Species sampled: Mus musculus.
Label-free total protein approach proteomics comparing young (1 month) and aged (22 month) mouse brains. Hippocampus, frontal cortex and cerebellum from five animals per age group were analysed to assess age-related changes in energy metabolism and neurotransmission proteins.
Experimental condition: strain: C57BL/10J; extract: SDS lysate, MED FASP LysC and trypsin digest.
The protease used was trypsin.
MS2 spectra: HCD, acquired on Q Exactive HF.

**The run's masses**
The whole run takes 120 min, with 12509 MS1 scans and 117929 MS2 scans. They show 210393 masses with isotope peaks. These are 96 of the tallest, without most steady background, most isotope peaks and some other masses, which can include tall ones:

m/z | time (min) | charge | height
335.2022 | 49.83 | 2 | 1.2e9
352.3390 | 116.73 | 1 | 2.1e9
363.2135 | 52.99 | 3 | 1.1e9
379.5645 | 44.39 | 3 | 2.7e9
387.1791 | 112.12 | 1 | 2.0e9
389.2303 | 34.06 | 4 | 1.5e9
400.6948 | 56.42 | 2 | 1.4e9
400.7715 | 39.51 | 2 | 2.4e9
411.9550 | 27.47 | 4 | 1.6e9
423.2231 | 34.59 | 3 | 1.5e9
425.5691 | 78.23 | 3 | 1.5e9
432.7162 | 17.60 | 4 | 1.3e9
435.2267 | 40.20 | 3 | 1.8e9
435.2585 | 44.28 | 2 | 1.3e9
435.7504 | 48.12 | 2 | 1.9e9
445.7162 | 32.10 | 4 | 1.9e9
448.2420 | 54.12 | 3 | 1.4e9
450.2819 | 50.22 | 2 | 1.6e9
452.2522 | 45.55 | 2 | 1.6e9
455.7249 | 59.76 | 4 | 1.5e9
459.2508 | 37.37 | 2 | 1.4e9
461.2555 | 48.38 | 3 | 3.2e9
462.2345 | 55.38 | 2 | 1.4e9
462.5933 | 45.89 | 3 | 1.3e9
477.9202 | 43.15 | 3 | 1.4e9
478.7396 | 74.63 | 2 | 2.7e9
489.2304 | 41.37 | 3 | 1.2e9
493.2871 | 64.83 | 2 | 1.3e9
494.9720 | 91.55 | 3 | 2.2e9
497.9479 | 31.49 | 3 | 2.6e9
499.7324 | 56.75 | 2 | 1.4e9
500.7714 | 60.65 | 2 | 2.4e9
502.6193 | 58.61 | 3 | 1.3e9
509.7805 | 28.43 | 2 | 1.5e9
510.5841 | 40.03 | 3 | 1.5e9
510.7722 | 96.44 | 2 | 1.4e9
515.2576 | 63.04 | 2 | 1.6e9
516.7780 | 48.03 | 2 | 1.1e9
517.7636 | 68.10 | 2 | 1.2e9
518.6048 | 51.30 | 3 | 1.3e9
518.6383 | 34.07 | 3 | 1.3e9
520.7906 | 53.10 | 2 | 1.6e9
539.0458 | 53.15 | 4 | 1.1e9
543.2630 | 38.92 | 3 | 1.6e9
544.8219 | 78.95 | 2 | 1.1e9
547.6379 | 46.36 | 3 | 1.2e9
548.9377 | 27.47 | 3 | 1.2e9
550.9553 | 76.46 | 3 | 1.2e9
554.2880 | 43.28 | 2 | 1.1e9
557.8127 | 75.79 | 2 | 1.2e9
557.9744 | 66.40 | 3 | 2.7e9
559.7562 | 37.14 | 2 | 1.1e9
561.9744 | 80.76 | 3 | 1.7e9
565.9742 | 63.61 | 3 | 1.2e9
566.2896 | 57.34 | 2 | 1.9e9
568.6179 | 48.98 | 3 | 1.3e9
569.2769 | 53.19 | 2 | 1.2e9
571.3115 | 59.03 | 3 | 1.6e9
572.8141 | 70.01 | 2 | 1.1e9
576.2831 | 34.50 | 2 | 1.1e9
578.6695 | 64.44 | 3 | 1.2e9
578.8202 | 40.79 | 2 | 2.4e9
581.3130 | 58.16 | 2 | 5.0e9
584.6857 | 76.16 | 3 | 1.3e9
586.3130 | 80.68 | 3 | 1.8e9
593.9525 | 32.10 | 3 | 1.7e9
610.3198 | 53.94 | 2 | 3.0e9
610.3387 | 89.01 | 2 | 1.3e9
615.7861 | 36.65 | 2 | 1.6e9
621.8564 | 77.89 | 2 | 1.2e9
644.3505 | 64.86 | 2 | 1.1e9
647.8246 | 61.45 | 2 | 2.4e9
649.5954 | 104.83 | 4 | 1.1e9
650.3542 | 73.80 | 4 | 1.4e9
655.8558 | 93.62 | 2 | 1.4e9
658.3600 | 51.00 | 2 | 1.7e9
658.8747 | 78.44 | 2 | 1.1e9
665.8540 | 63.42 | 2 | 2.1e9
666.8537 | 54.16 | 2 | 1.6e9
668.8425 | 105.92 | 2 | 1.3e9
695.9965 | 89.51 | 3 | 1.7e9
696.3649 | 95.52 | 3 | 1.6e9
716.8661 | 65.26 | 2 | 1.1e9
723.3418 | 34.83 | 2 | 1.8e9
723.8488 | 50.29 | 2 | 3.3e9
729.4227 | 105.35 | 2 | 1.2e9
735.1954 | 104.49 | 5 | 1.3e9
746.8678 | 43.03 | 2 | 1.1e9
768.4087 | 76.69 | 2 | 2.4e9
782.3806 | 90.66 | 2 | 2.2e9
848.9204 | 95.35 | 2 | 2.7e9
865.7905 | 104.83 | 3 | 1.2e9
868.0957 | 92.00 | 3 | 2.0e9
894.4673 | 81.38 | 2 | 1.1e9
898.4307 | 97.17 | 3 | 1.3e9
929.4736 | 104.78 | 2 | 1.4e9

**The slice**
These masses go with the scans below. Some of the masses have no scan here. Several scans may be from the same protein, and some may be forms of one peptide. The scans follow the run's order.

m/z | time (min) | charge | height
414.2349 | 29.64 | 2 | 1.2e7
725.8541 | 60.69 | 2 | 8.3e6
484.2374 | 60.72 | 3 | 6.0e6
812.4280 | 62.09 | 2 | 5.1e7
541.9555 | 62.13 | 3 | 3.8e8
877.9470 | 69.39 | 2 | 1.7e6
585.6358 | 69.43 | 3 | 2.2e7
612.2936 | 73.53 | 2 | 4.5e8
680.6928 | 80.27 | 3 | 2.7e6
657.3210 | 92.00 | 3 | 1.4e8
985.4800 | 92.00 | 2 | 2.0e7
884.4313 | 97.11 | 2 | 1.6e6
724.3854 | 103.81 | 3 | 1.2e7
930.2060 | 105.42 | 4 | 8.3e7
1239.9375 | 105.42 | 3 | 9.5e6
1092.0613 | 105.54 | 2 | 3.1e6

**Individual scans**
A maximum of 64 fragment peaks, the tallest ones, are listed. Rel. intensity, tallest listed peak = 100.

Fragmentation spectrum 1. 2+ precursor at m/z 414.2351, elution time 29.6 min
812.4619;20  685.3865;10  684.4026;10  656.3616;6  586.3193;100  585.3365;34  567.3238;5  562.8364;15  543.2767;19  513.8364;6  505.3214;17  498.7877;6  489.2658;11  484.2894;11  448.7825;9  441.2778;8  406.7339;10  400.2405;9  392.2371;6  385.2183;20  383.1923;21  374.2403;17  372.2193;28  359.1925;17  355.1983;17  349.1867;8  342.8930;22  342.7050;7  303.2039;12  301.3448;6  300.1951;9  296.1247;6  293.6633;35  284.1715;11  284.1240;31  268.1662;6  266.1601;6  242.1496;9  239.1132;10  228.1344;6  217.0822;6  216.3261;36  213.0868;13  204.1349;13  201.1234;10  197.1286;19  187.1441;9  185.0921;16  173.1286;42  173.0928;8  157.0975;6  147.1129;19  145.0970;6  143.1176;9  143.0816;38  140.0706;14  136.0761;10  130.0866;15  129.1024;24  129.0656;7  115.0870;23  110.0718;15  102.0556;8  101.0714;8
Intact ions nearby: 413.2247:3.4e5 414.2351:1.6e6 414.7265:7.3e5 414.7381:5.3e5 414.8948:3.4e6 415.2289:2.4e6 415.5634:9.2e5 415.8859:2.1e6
Shortlist:
* AAVPDAVGK: confident
Protein: Sodium/potassium-transporting ATPase subunit alpha-3 (Atp1a3, Q6PIC6) (or a close relative)
Peak identities: 586.3193 [y6]; 143.0816 [b2]; 293.6633 [y6++]; 284.1240 [internal PDA]; 129.1024 [y1-H2O]; 115.0870 [a2]; 383.1923 [internal AVPD]; 147.1129 [y1]; 374.2403 [y4]; 130.0866 [y1-NH3]; 204.1349 [y2]; 303.2039 [y3]; 489.2658 [y5]; 685.3865 [y7]; 242.1496 [b3]; 268.1662 [internal AVP]; 228.1344 [internal AVG]

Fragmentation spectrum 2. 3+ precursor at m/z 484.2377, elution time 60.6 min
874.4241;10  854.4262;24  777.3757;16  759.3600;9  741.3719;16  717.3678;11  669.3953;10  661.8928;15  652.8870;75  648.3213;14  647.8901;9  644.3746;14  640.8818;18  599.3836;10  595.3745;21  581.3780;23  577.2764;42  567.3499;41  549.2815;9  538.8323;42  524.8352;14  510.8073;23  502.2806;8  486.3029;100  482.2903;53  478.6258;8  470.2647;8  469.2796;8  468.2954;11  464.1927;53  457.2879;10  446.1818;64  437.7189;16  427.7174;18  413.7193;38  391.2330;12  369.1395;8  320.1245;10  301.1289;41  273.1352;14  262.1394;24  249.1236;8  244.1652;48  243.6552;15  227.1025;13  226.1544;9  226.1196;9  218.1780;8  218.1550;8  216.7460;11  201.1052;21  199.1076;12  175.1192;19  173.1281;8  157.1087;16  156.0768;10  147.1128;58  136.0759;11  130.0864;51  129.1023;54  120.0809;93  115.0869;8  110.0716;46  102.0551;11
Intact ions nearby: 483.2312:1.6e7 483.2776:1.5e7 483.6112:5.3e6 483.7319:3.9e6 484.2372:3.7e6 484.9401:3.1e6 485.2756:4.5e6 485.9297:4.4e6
Shortlist:
* HYYLPEEQFPK: confident
Protein: Sodium/potassium-transporting ATPase subunit alpha-3 (Atp1a3, Q6PIC6)
Peak identities: 120.0809 [immonium F]; 446.1818 [b3-H2O]; 147.1128 [y1]; 129.1023 [y1-H2O]; 464.1927 [b3]; 130.0864 [y1-NH3]; 244.1652 [y2]; 110.0716 [immonium H]; 577.2764 [b4]; 301.1289 [b2]; 437.7189 [y7++]; 777.3757 [y6]; 648.3213 [y10-H2O++]; 273.1352 [a2]; 391.2330 [y3]; 102.0551 [immonium E]; 136.0759 [immonium Y]; 874.4241 [y7]; 759.3600 [y6-H2O]; 226.1544 [y2-H2O]; 549.2815 [a4]

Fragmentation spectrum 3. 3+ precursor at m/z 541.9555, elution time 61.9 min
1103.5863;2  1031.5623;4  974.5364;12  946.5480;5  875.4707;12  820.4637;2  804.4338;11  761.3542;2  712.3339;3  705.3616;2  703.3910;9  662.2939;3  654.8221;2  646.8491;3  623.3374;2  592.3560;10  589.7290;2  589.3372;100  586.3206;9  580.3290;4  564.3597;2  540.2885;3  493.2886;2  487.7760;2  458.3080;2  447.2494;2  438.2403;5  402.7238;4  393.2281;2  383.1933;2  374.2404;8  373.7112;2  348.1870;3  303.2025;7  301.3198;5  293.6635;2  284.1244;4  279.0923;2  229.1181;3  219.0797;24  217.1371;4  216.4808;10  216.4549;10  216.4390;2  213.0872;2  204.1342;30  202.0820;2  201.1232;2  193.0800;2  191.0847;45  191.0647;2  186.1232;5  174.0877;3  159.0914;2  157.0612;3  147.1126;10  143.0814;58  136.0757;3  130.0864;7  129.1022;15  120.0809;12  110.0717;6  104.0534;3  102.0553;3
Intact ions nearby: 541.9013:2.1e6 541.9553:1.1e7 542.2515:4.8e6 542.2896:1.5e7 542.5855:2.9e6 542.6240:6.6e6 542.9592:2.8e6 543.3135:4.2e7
Compared with scan 1, the neutral mass is about 796.39 Da heavier. Shared peaks include that scan's y1, y2, y3, y4, y6 and y6++.
Shortlist:
* SMIDPPRAAVPDAVGK: confident
Protein: Sodium/potassium-transporting ATPase subunit alpha-3 (Atp1a3, Q6PIC6) (or a close relative)
Peak identities: 589.3372 [y12++]; 143.0814 [internal AA]; 191.0847 [a2]; 204.1342 [y2]; 219.0797 [b2]; 129.1022 [y1-H2O]; 592.3560 [internal PPRAAV]; 147.1126 [y1]; 703.3910 [y14++]; 586.3206 [y6]; 374.2404 [y4]; 303.2025 [y3]; 130.0864 [y1-NH3]; 186.1232 [y2-H2O]; 284.1244 [internal PDA]; 580.3290 [y12-H2O++]; 646.8491 [y13++]; 104.0534 [immonium M]; 229.1181 [internal ID]; 213.0872 [internal DP]; 493.2886 [internal PPRAA]; 293.6635 [y6++]; 201.1232 [internal ID-CO]; 383.1933 [internal AVPD]

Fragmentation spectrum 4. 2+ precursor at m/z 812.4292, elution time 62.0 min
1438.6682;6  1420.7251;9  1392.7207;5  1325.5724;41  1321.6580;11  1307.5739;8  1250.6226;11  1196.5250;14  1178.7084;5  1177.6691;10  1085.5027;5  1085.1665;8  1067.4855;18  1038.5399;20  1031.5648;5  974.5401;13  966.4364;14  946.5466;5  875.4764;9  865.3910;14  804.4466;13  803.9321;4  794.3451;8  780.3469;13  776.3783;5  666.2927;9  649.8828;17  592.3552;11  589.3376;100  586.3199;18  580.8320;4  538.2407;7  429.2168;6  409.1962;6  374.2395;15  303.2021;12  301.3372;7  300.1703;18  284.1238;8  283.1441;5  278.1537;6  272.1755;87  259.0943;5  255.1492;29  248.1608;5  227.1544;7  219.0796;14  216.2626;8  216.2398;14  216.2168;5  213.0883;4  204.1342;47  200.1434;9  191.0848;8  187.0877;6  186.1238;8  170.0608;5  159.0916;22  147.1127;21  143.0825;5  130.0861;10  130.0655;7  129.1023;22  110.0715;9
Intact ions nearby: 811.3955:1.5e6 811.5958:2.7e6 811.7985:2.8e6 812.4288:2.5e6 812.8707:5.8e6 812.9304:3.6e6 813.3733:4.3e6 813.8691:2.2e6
Same neutral mass as scan 3, at another charge and at about the same time. The peaks in common include scan 3's b2, y1, y2, y3, y4, y6 and y12++.
Shortlist:
* SMIDPPRAAVPDAVGK: fairly confident
Protein: Sodium/potassium-transporting ATPase subunit alpha-3 (Atp1a3, Q6PIC6) (or a close relative)
Peak identities: 589.3376 [y12++]; 204.1342 [y2]; 129.1023 [y1-H2O]; 147.1127 [y1]; 1038.5399 [b10]; 586.3199 [y6]; 374.2395 [y4]; 219.0796 [b2]; 303.2021 [y3]; 592.3552 [internal PPRAAV]; 1250.6226 [b12]; 1321.6580 [b13]; 130.0861 [y1-NH3]; 1177.6691 [y12]; 1420.7251 [b14]; 191.0848 [a2]; 284.1238 [internal PDA]; 186.1238 [y2-H2O]; 1392.7207 [a14]

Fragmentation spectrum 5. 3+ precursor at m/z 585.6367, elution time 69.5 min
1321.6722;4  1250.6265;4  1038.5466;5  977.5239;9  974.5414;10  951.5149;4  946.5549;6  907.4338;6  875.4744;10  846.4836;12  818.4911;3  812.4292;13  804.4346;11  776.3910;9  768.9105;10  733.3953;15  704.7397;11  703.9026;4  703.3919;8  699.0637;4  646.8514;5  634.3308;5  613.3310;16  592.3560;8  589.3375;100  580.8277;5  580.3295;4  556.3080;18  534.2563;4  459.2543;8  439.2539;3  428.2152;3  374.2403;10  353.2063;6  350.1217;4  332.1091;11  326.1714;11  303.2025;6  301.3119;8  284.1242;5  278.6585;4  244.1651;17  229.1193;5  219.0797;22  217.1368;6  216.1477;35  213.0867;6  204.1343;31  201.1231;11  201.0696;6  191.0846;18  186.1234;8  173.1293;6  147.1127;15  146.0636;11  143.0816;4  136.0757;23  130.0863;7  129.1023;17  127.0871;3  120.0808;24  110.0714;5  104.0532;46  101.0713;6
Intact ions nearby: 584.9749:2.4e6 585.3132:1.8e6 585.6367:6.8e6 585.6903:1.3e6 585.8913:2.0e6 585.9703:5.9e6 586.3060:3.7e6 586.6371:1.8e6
Compared with scan 3, the neutral mass is about 131.04 Da heavier. The peaks in common include scan 3's y1, y2, y3, y4, y12++, y13++ and y14++. Shifted by that mass: that scan's b2 to 350.1217 (b3 here).
Shortlist:
* MSMIDPPRAAVPDAVGK: confident
Protein: Sodium/potassium-transporting ATPase subunit alpha-3 (Atp1a3, Q6PIC6) (or a close relative)
Peak identities: 589.3375 [y12++]; 104.0532 [immonium M]; 204.1343 [y2]; 219.0797 [b2]; 191.0846 [a2]; 129.1023 [y1-H2O]; 147.1127 [y1]; 812.4292 [y16++]; 326.1714 [internal IDP]; 201.1231 [internal ID-CO]; 332.1091 [b3-H2O]; 768.9105 [y15++]; 374.2403 [y4]; 776.3910 [b15++]; 703.3919 [y14++]; 592.3560 [internal PPRAAV]; 186.1234 [y2-H2O]; 130.0863 [y1-NH3]; 213.0867 [internal DP]; 201.0696 [b2-H2O]; 303.2025 [y3]; 284.1242 [internal PDA]; 229.1193 [internal ID]; 646.8514 [y13++]; 580.8277 [y12-NH3++]; 580.3295 [y12-H2O++]; 143.0816 [internal AA]; 350.1217 [b3]

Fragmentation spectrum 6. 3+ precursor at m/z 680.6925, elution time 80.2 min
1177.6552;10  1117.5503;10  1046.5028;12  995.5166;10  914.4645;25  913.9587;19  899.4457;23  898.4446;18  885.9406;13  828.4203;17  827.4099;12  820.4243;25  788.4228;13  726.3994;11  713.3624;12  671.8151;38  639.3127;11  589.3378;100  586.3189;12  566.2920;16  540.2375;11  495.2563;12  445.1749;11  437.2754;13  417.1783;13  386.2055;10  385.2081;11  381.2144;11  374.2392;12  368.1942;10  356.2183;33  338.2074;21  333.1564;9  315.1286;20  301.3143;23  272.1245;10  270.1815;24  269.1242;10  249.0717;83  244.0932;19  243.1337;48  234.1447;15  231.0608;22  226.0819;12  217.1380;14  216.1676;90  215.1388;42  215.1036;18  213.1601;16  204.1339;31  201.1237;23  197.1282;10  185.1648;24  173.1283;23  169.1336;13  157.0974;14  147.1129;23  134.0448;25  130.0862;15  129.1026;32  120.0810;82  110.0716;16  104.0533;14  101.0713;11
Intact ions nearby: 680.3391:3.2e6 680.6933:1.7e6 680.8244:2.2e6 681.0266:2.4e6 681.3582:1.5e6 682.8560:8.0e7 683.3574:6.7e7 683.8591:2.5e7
Relative to scan 5, this peptide measures about 285.17 Da heavier. The peaks in common include scan 5's y1, y2, y4 and y12++.
Shortlist:
* VGLMSM[+15.9949]IDPPRAAVPDAVGK: fairly confident
Protein: Sodium/potassium-transporting ATPase subunit alpha-3 (Atp1a3, Q6PIC6) (or a close relative)
Peak identities: 589.3378 [y12++]; 129.1026 [a2]; 204.1339 [y2]; 820.4243 [y16++]; 270.1815 [b3]; 147.1129 [y1]; 130.0862 [y1-NH3]; 104.0533 [immonium M]; 157.0974 [b2]; 788.4228 [y16-CH4SO++]; 885.9406 [y17++]; 374.2392 [y4]; 586.3189 [y6]; 1177.6552 [y12]

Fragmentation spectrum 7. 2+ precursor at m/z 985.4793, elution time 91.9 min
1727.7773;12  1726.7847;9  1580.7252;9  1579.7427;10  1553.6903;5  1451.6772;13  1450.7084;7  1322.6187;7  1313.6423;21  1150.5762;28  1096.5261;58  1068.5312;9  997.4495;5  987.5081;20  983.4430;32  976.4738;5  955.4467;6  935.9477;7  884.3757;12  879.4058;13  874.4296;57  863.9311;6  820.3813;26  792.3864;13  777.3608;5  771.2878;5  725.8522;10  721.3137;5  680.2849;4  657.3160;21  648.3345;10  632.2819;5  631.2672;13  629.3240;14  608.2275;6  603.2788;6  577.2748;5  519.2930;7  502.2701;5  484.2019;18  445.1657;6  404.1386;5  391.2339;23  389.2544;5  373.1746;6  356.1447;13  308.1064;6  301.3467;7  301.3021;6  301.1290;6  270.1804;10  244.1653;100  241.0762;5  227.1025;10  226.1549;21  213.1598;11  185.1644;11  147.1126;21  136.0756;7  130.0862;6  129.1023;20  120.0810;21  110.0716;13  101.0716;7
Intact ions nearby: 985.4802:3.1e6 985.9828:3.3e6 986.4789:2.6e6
Against scan 2, the neutral mass is about 519.25 Da heavier. Shared peaks include that scan's y1, y2, y3 and y7. Moved by the same mass: scan 2's b2 to 820.3813 (b7 here), b3 to 983.4430 (b8 here), b4 to 1096.5261 (b9 here).
Shortlist:
* VLGFCHYYLPEEQFPK: confident
Protein: Sodium/potassium-transporting ATPase subunit alpha-3 (Atp1a3, Q6PIC6)
Peak identities: 244.1653 [y2]; 1096.5261 [b9]; 874.4296 [y7]; 983.4430 [b8]; 1150.5762 [y9]; 820.3813 [b7]; 391.2339 [y3]; 657.3160 [b6]; 1313.6423 [y10]; 147.1126 [y1]; 120.0810 [immonium F]; 226.1549 [y2-H2O]; 129.1023 [y1-H2O]; 987.5081 [y8]; 484.2019 [internal PEEQ]; 629.3240 [a6]; 110.0716 [immonium H]; 631.2672 [internal PEEQF]; 1451.6772 [b12]; 356.1447 [internal PEE]; 879.4058 [y14++]; 792.3864 [a7]; 1727.7773 [b14 M+1]; 213.1598 [b2]; 185.1644 [a2]; 270.1804 [b3]; 227.1025 [internal PE]; 648.3345 [y5]; 725.8522 [y11++]; 1726.7847 [b14]; 1068.5312 [a9]; 519.2930 [y4]; 1450.7084 [y11]; 101.0716 [immonium Q]; 1322.6187 [b11]; 935.9477 [y15++]; 136.0756 [immonium Y]; 130.0862 [y1-NH3]; 301.1290 [internal HY]; 955.4467 [a8]; 445.1657 [internal GFCH]; 308.1064 [internal GFC]; 777.3608 [y12++]; 241.0762 [internal CH]; 1553.6903 [y12]; 404.1386 [internal CHY]; 502.2701 [y4-NH3]; 577.2748 [internal HYYL]; 976.4738 [parent-H2O++]

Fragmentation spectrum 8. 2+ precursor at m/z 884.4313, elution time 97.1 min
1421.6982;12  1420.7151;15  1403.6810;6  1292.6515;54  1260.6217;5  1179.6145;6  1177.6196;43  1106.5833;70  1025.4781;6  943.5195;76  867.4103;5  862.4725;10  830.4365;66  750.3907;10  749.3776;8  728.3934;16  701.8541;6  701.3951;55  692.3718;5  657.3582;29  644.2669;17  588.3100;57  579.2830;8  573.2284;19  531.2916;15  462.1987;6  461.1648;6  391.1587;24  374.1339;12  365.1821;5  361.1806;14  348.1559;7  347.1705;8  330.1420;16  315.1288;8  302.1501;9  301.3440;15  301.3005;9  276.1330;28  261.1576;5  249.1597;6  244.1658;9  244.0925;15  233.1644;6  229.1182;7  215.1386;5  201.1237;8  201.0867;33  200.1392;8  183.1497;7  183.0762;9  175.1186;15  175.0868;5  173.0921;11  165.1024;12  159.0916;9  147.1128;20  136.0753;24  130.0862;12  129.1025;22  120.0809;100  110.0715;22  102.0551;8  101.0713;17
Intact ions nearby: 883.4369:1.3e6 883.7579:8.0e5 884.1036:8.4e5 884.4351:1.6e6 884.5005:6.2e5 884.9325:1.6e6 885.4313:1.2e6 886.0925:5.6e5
Shortlist:
* EAFQN[+0.9840]AYLELGGLGER: confident
Protein: Sodium/potassium-transporting ATPase subunit alpha-3 (Atp1a3, Q6PIC6)
Peak identities: 120.0809 [immonium F]; 943.5195 [y9]; 1106.5833 [y10]; 830.4365 [y8]; 588.3100 [y6]; 701.3951 [y7]; 1292.6515 [y12]; 1177.6196 [y11]; 201.0867 [b2]; 276.1330 [internal FQ]; 391.1587 [internal FQN[+0.9840]]; 136.0753 [immonium Y]; 573.2284 [b5-H2O]; 644.2669 [b6-H2O]; 101.0713 [immonium Q]; 330.1420 [b3-H2O]; 244.0925 [internal QN[+0.9840]]; 531.2916 [y5]; 1420.7151 [y13]; 175.1186 [y1]; 361.1806 [y3]; 173.0921 [a2]; 183.0762 [b2-H2O]; 347.1705 [internal AFQ]; 315.1288 [internal QN[+0.9840]A]; 102.0551 [a1]; 348.1559 [b3]; 462.1987 [internal AFQN[+0.9840]]; 701.8541 [y13-H2O++]; 1403.6810 [y13-NH3]

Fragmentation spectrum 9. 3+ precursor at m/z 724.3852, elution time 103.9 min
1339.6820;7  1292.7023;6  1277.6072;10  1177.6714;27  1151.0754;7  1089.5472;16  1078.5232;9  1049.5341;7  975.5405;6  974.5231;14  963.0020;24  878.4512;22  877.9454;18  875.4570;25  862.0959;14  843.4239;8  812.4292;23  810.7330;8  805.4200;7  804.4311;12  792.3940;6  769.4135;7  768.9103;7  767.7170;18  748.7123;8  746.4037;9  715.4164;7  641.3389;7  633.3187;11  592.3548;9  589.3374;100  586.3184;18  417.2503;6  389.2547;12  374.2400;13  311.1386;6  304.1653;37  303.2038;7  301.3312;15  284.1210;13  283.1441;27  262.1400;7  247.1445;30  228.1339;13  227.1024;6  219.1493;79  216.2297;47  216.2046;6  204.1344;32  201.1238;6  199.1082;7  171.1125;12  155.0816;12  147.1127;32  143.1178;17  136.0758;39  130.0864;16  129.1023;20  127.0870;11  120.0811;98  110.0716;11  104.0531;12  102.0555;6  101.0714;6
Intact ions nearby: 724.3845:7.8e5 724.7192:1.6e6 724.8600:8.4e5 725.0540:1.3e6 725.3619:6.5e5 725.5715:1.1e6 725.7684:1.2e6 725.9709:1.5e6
Relative to scan 5, the neutral mass is about 416.25 Da heavier. Recurring here: that scan's y1, y2, y3, y4, y12++, y15++ and y16++.
Shortlist:
* FVGLMSMIDPPRAAVPDAVGK: confident
Protein: Sodium/potassium-transporting ATPase subunit alpha-3 (Atp1a3, Q6PIC6) (or a close relative)
Peak identities: 589.3374 [y12++]; 120.0811 [immonium F]; 219.1493 [a2]; 304.1653 [b3]; 147.1127 [y1]; 204.1344 [y2]; 247.1445 [b2]; 1177.6714 [y12]; 963.0020 [y19++]; 812.4292 [y16++]; 878.4512 [y17++ M+1]; 129.1023 [y1-H2O]; 877.9454 [y17++]; 586.3184 [y6]; 143.1178 [internal GL-CO]; 130.0864 [y1-NH3]; 374.2400 [y4]; 228.1339 [internal AVG]; 104.0531 [immonium M]; 389.2547 [a4]; 171.1125 [internal GL]; 592.3548 [internal PPRAAV]; 303.2038 [y3]; 769.4135 [y15++ M+1]; 768.9103 [y15++]; 417.2503 [b4]; 1292.7023 [y13]

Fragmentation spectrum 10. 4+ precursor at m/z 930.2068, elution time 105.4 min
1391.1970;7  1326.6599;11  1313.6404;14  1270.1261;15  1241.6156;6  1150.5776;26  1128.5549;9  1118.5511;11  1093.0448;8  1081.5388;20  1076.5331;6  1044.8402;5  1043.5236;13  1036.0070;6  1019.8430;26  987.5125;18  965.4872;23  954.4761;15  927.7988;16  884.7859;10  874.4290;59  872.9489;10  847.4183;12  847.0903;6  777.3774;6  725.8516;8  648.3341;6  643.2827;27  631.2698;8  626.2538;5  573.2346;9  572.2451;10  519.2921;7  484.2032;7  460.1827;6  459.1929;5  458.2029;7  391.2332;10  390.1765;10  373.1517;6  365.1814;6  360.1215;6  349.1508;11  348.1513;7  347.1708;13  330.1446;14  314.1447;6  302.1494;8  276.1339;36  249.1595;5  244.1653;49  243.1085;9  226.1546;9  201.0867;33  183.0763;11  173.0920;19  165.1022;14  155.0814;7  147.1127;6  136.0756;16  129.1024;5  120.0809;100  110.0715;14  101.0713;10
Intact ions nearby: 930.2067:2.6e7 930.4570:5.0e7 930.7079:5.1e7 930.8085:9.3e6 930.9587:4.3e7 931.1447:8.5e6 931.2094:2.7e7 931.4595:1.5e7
Relative to scan 7, this peptide measures about 1747.85 Da heavier. Shared peaks include scan 7's y3, y4, y5, y7, y8, y9, y10 and y11++.
Shortlist:
* EAFQNAYLELGGLGERVLGFCHYYLPEEQFPK: confident
Protein: Sodium/potassium-transporting ATPase subunit alpha-3 (Atp1a3, Q6PIC6)
Peak identities: 120.0809 [immonium F]; 874.4290 [y7]; 244.1653 [y2]; 276.1339 [internal FQ]; 201.0867 [b2]; 643.2827 [b6-H2O]; 1150.5776 [y9]; 1019.8430 [y26+++]; 965.4872 [y25+++]; 1081.5388 [y28+++]; 173.0920 [a2]; 987.5125 [y8]; 136.0756 [immonium Y]; 927.7988 [y24+++]; 1270.1261 [y22++]; 110.0715 [immonium H]; 330.1446 [b3-H2O]; 1313.6404 [y10]; 1043.5236 [y27+++]; 347.1708 [internal AFQ]; 847.4183 [y22+++ M+1]; 349.1508 [internal NAY]; 1326.6599 [y23++]; 183.0763 [b2-H2O]; 884.7859 [y23+++]; 391.2332 [y3]; 390.1765 [internal FQN]; 101.0713 [immonium Q]; 572.2451 [b5-H2O]; 573.2346 [b5-NH3]; 226.1546 [y2-H2O]; 243.1085 [internal QN]; 631.2698 [internal PEEQF]; 725.8516 [y11++]; 348.1513 [b3]; 519.2921 [y4]; 1391.1970 [y24++]; 458.2029 [b4-H2O]; 484.2032 [internal PEEQ]; 648.3341 [y5]; 847.0903 [y22+++]; 147.1127 [y1]; 777.3774 [y6]; 314.1447 [internal QNA]; 1241.6156 [y21++]; 129.1024 [y1-H2O]

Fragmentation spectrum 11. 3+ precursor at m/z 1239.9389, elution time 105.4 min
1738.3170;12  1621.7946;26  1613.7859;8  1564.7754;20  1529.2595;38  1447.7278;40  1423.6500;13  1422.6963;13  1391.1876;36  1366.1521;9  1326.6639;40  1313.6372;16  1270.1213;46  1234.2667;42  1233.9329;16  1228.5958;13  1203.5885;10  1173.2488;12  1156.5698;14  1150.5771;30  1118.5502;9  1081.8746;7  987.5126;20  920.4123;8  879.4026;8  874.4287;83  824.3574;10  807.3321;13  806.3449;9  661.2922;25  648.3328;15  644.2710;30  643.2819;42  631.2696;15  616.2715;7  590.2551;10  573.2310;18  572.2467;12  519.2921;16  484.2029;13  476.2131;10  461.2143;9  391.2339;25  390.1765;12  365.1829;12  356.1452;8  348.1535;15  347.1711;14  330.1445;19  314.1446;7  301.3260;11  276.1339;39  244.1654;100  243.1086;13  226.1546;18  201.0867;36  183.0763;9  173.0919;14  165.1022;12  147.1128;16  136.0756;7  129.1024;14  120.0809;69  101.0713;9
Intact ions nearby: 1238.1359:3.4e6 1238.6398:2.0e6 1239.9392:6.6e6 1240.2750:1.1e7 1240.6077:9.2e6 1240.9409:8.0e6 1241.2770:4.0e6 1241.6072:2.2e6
Same neutral mass as scan 10, in a different charge state and at about the same time. The peaks in common include scan 10's y5, y7, y8, y9, y10, y22++, y23++ and y24++.
Shortlist:
* EAFQNAYLELGGLGERVLGFCHYYLPEEQFPK: confident
Protein: Sodium/potassium-transporting ATPase subunit alpha-3 (Atp1a3, Q6PIC6)
Peak identities: 244.1654 [y2]; 874.4287 [y7]; 120.0809 [immonium F]; 1270.1213 [y22++]; 1234.2667 [parent-NH3+++]; 643.2819 [b6-H2O]; 1326.6639 [y23++]; 1447.7278 [y25++]; 276.1339 [internal FQ]; 1529.2595 [y26++]; 201.0867 [b2]; 1391.1876 [y24++]; 644.2710 [b6-NH3]; 1150.5771 [y9]; 1621.7946 [y28++]; 391.2339 [y3]; 661.2922 [b6]; 1564.7754 [y27++]; 987.5126 [y8]; 330.1445 [b3-H2O]; 226.1546 [y2-H2O]; 573.2310 [b5-NH3]; 1313.6372 [y10]; 1233.9329 [parent-H2O+++]; 519.2921 [y4]; 147.1128 [y1]; 631.2696 [internal PEEQF]; 648.3328 [y5]; 348.1535 [b3]; 1156.5698 [y19++]; 129.1024 [y1-H2O]; 347.1711 [internal AFQ]; 173.0919 [a2]; 1422.6963 [b25++]; 807.3321 [b7-NH3]; 484.2029 [internal PEEQ]; 243.1086 [internal QN]; 390.1765 [internal FQN]; 572.2467 [b5-H2O]; 1173.2488 [y30+++]; 476.2131 [b4]; 824.3574 [b7]; 590.2551 [b5]; 101.0713 [immonium Q]; 183.0763 [b2-H2O]; 806.3449 [b7-H2O]; 461.2143 [internal AFQN]; 1366.1521 [b24++]; 356.1452 [internal PEE]; 879.4026 [y14++]; 920.4123 [b8-NH3]; 314.1446 [internal QNA]; 136.0756 [immonium Y]

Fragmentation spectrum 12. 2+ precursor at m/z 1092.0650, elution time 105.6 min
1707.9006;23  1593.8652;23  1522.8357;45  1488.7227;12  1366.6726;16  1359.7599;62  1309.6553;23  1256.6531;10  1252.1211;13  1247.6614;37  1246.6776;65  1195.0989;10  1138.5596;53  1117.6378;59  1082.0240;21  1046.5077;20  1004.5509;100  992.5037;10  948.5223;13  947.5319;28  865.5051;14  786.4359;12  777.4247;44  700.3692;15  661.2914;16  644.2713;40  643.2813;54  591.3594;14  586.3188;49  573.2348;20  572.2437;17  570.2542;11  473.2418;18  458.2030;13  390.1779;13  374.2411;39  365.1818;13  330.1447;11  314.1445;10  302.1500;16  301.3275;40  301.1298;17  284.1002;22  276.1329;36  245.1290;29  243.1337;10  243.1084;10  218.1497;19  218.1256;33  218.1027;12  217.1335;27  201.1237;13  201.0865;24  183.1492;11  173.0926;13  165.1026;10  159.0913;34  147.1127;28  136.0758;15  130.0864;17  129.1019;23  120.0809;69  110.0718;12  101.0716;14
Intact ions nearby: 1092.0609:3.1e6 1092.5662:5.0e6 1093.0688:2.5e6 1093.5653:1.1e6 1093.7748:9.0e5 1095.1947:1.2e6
Shortlist:
* EAFQNAYLELGGLGERVLGF: confident
Protein: Sodium/potassium-transporting ATPase subunit alpha-3 (Atp1a3, Q6PIC6)
Peak identities: 1004.5509 [y10]; 120.0809 [immonium F]; 1246.6776 [y12]; 1359.7599 [y13]; 1117.6378 [y11]; 643.2813 [b6-H2O]; 1522.8357 [y14]; 777.4247 [y7]; 644.2713 [b6-NH3]; 276.1329 [internal FQ]; 947.5319 [y9]; 201.0865 [b2]; 1593.8652 [y15]; 1707.9006 [y16]; 573.2348 [b5-NH3]; 572.2437 [b5-H2O]; 661.2914 [b6]; 136.0758 [immonium Y]; 591.3594 [y5]; 101.0716 [immonium Q]; 390.1779 [internal FQN]; 173.0926 [a2]; 458.2030 [b4-H2O]; 330.1447 [b3-H2O]; 243.1084 [internal QN]; 314.1445 [internal QNA]; 243.1337 [internal LE]

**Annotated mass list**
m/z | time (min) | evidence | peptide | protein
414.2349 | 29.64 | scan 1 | AAVPDAVGK | Atp1a3 (or a close relative)
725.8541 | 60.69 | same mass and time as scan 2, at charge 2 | HYYLPEEQFPK | Atp1a3
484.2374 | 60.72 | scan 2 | HYYLPEEQFPK | Atp1a3
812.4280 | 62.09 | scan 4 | SMIDPPRAAVPDAVGK | Atp1a3 (or a close relative)
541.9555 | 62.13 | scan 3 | SMIDPPRAAVPDAVGK | Atp1a3 (or a close relative)
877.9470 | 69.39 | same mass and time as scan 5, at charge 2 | MSMIDPPRAAVPDAVGK | Atp1a3 (or a close relative)
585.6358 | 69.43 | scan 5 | MSMIDPPRAAVPDAVGK | Atp1a3 (or a close relative)
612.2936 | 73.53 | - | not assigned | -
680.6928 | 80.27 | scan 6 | VGLMSM[+15.9949]IDPPRAAVPDAVGK | Atp1a3 (or a close relative)
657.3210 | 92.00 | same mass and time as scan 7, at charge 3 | VLGFCHYYLPEEQFPK | Atp1a3
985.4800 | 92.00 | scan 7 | VLGFCHYYLPEEQFPK | Atp1a3
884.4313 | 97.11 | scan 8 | EAFQN[+0.9840]AYLELGGLGER | Atp1a3
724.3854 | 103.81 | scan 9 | FVGLMSMIDPPRAAVPDAVGK | Atp1a3 (or a close relative)
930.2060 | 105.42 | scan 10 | EAFQNAYLELGGLGERVLGFCHYYLPEEQFPK | Atp1a3
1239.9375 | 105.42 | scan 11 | EAFQNAYLELGGLGERVLGFCHYYLPEEQFPK | Atp1a3
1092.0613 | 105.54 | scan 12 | EAFQNAYLELGGLGERVLGF | Atp1a3

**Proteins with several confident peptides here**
- Scans 1, 2, 3, 4, 5, 6, 7, 8, 9, 10, 11 and 12: 10 peptides of Sodium/potassium-transporting ATPase subunit alpha-3 (Atp1a3, Q6PIC6). These scans cover residues 526-557 and 575-595 of its 1013 residues. 5 of the peptides could also come from a close relative.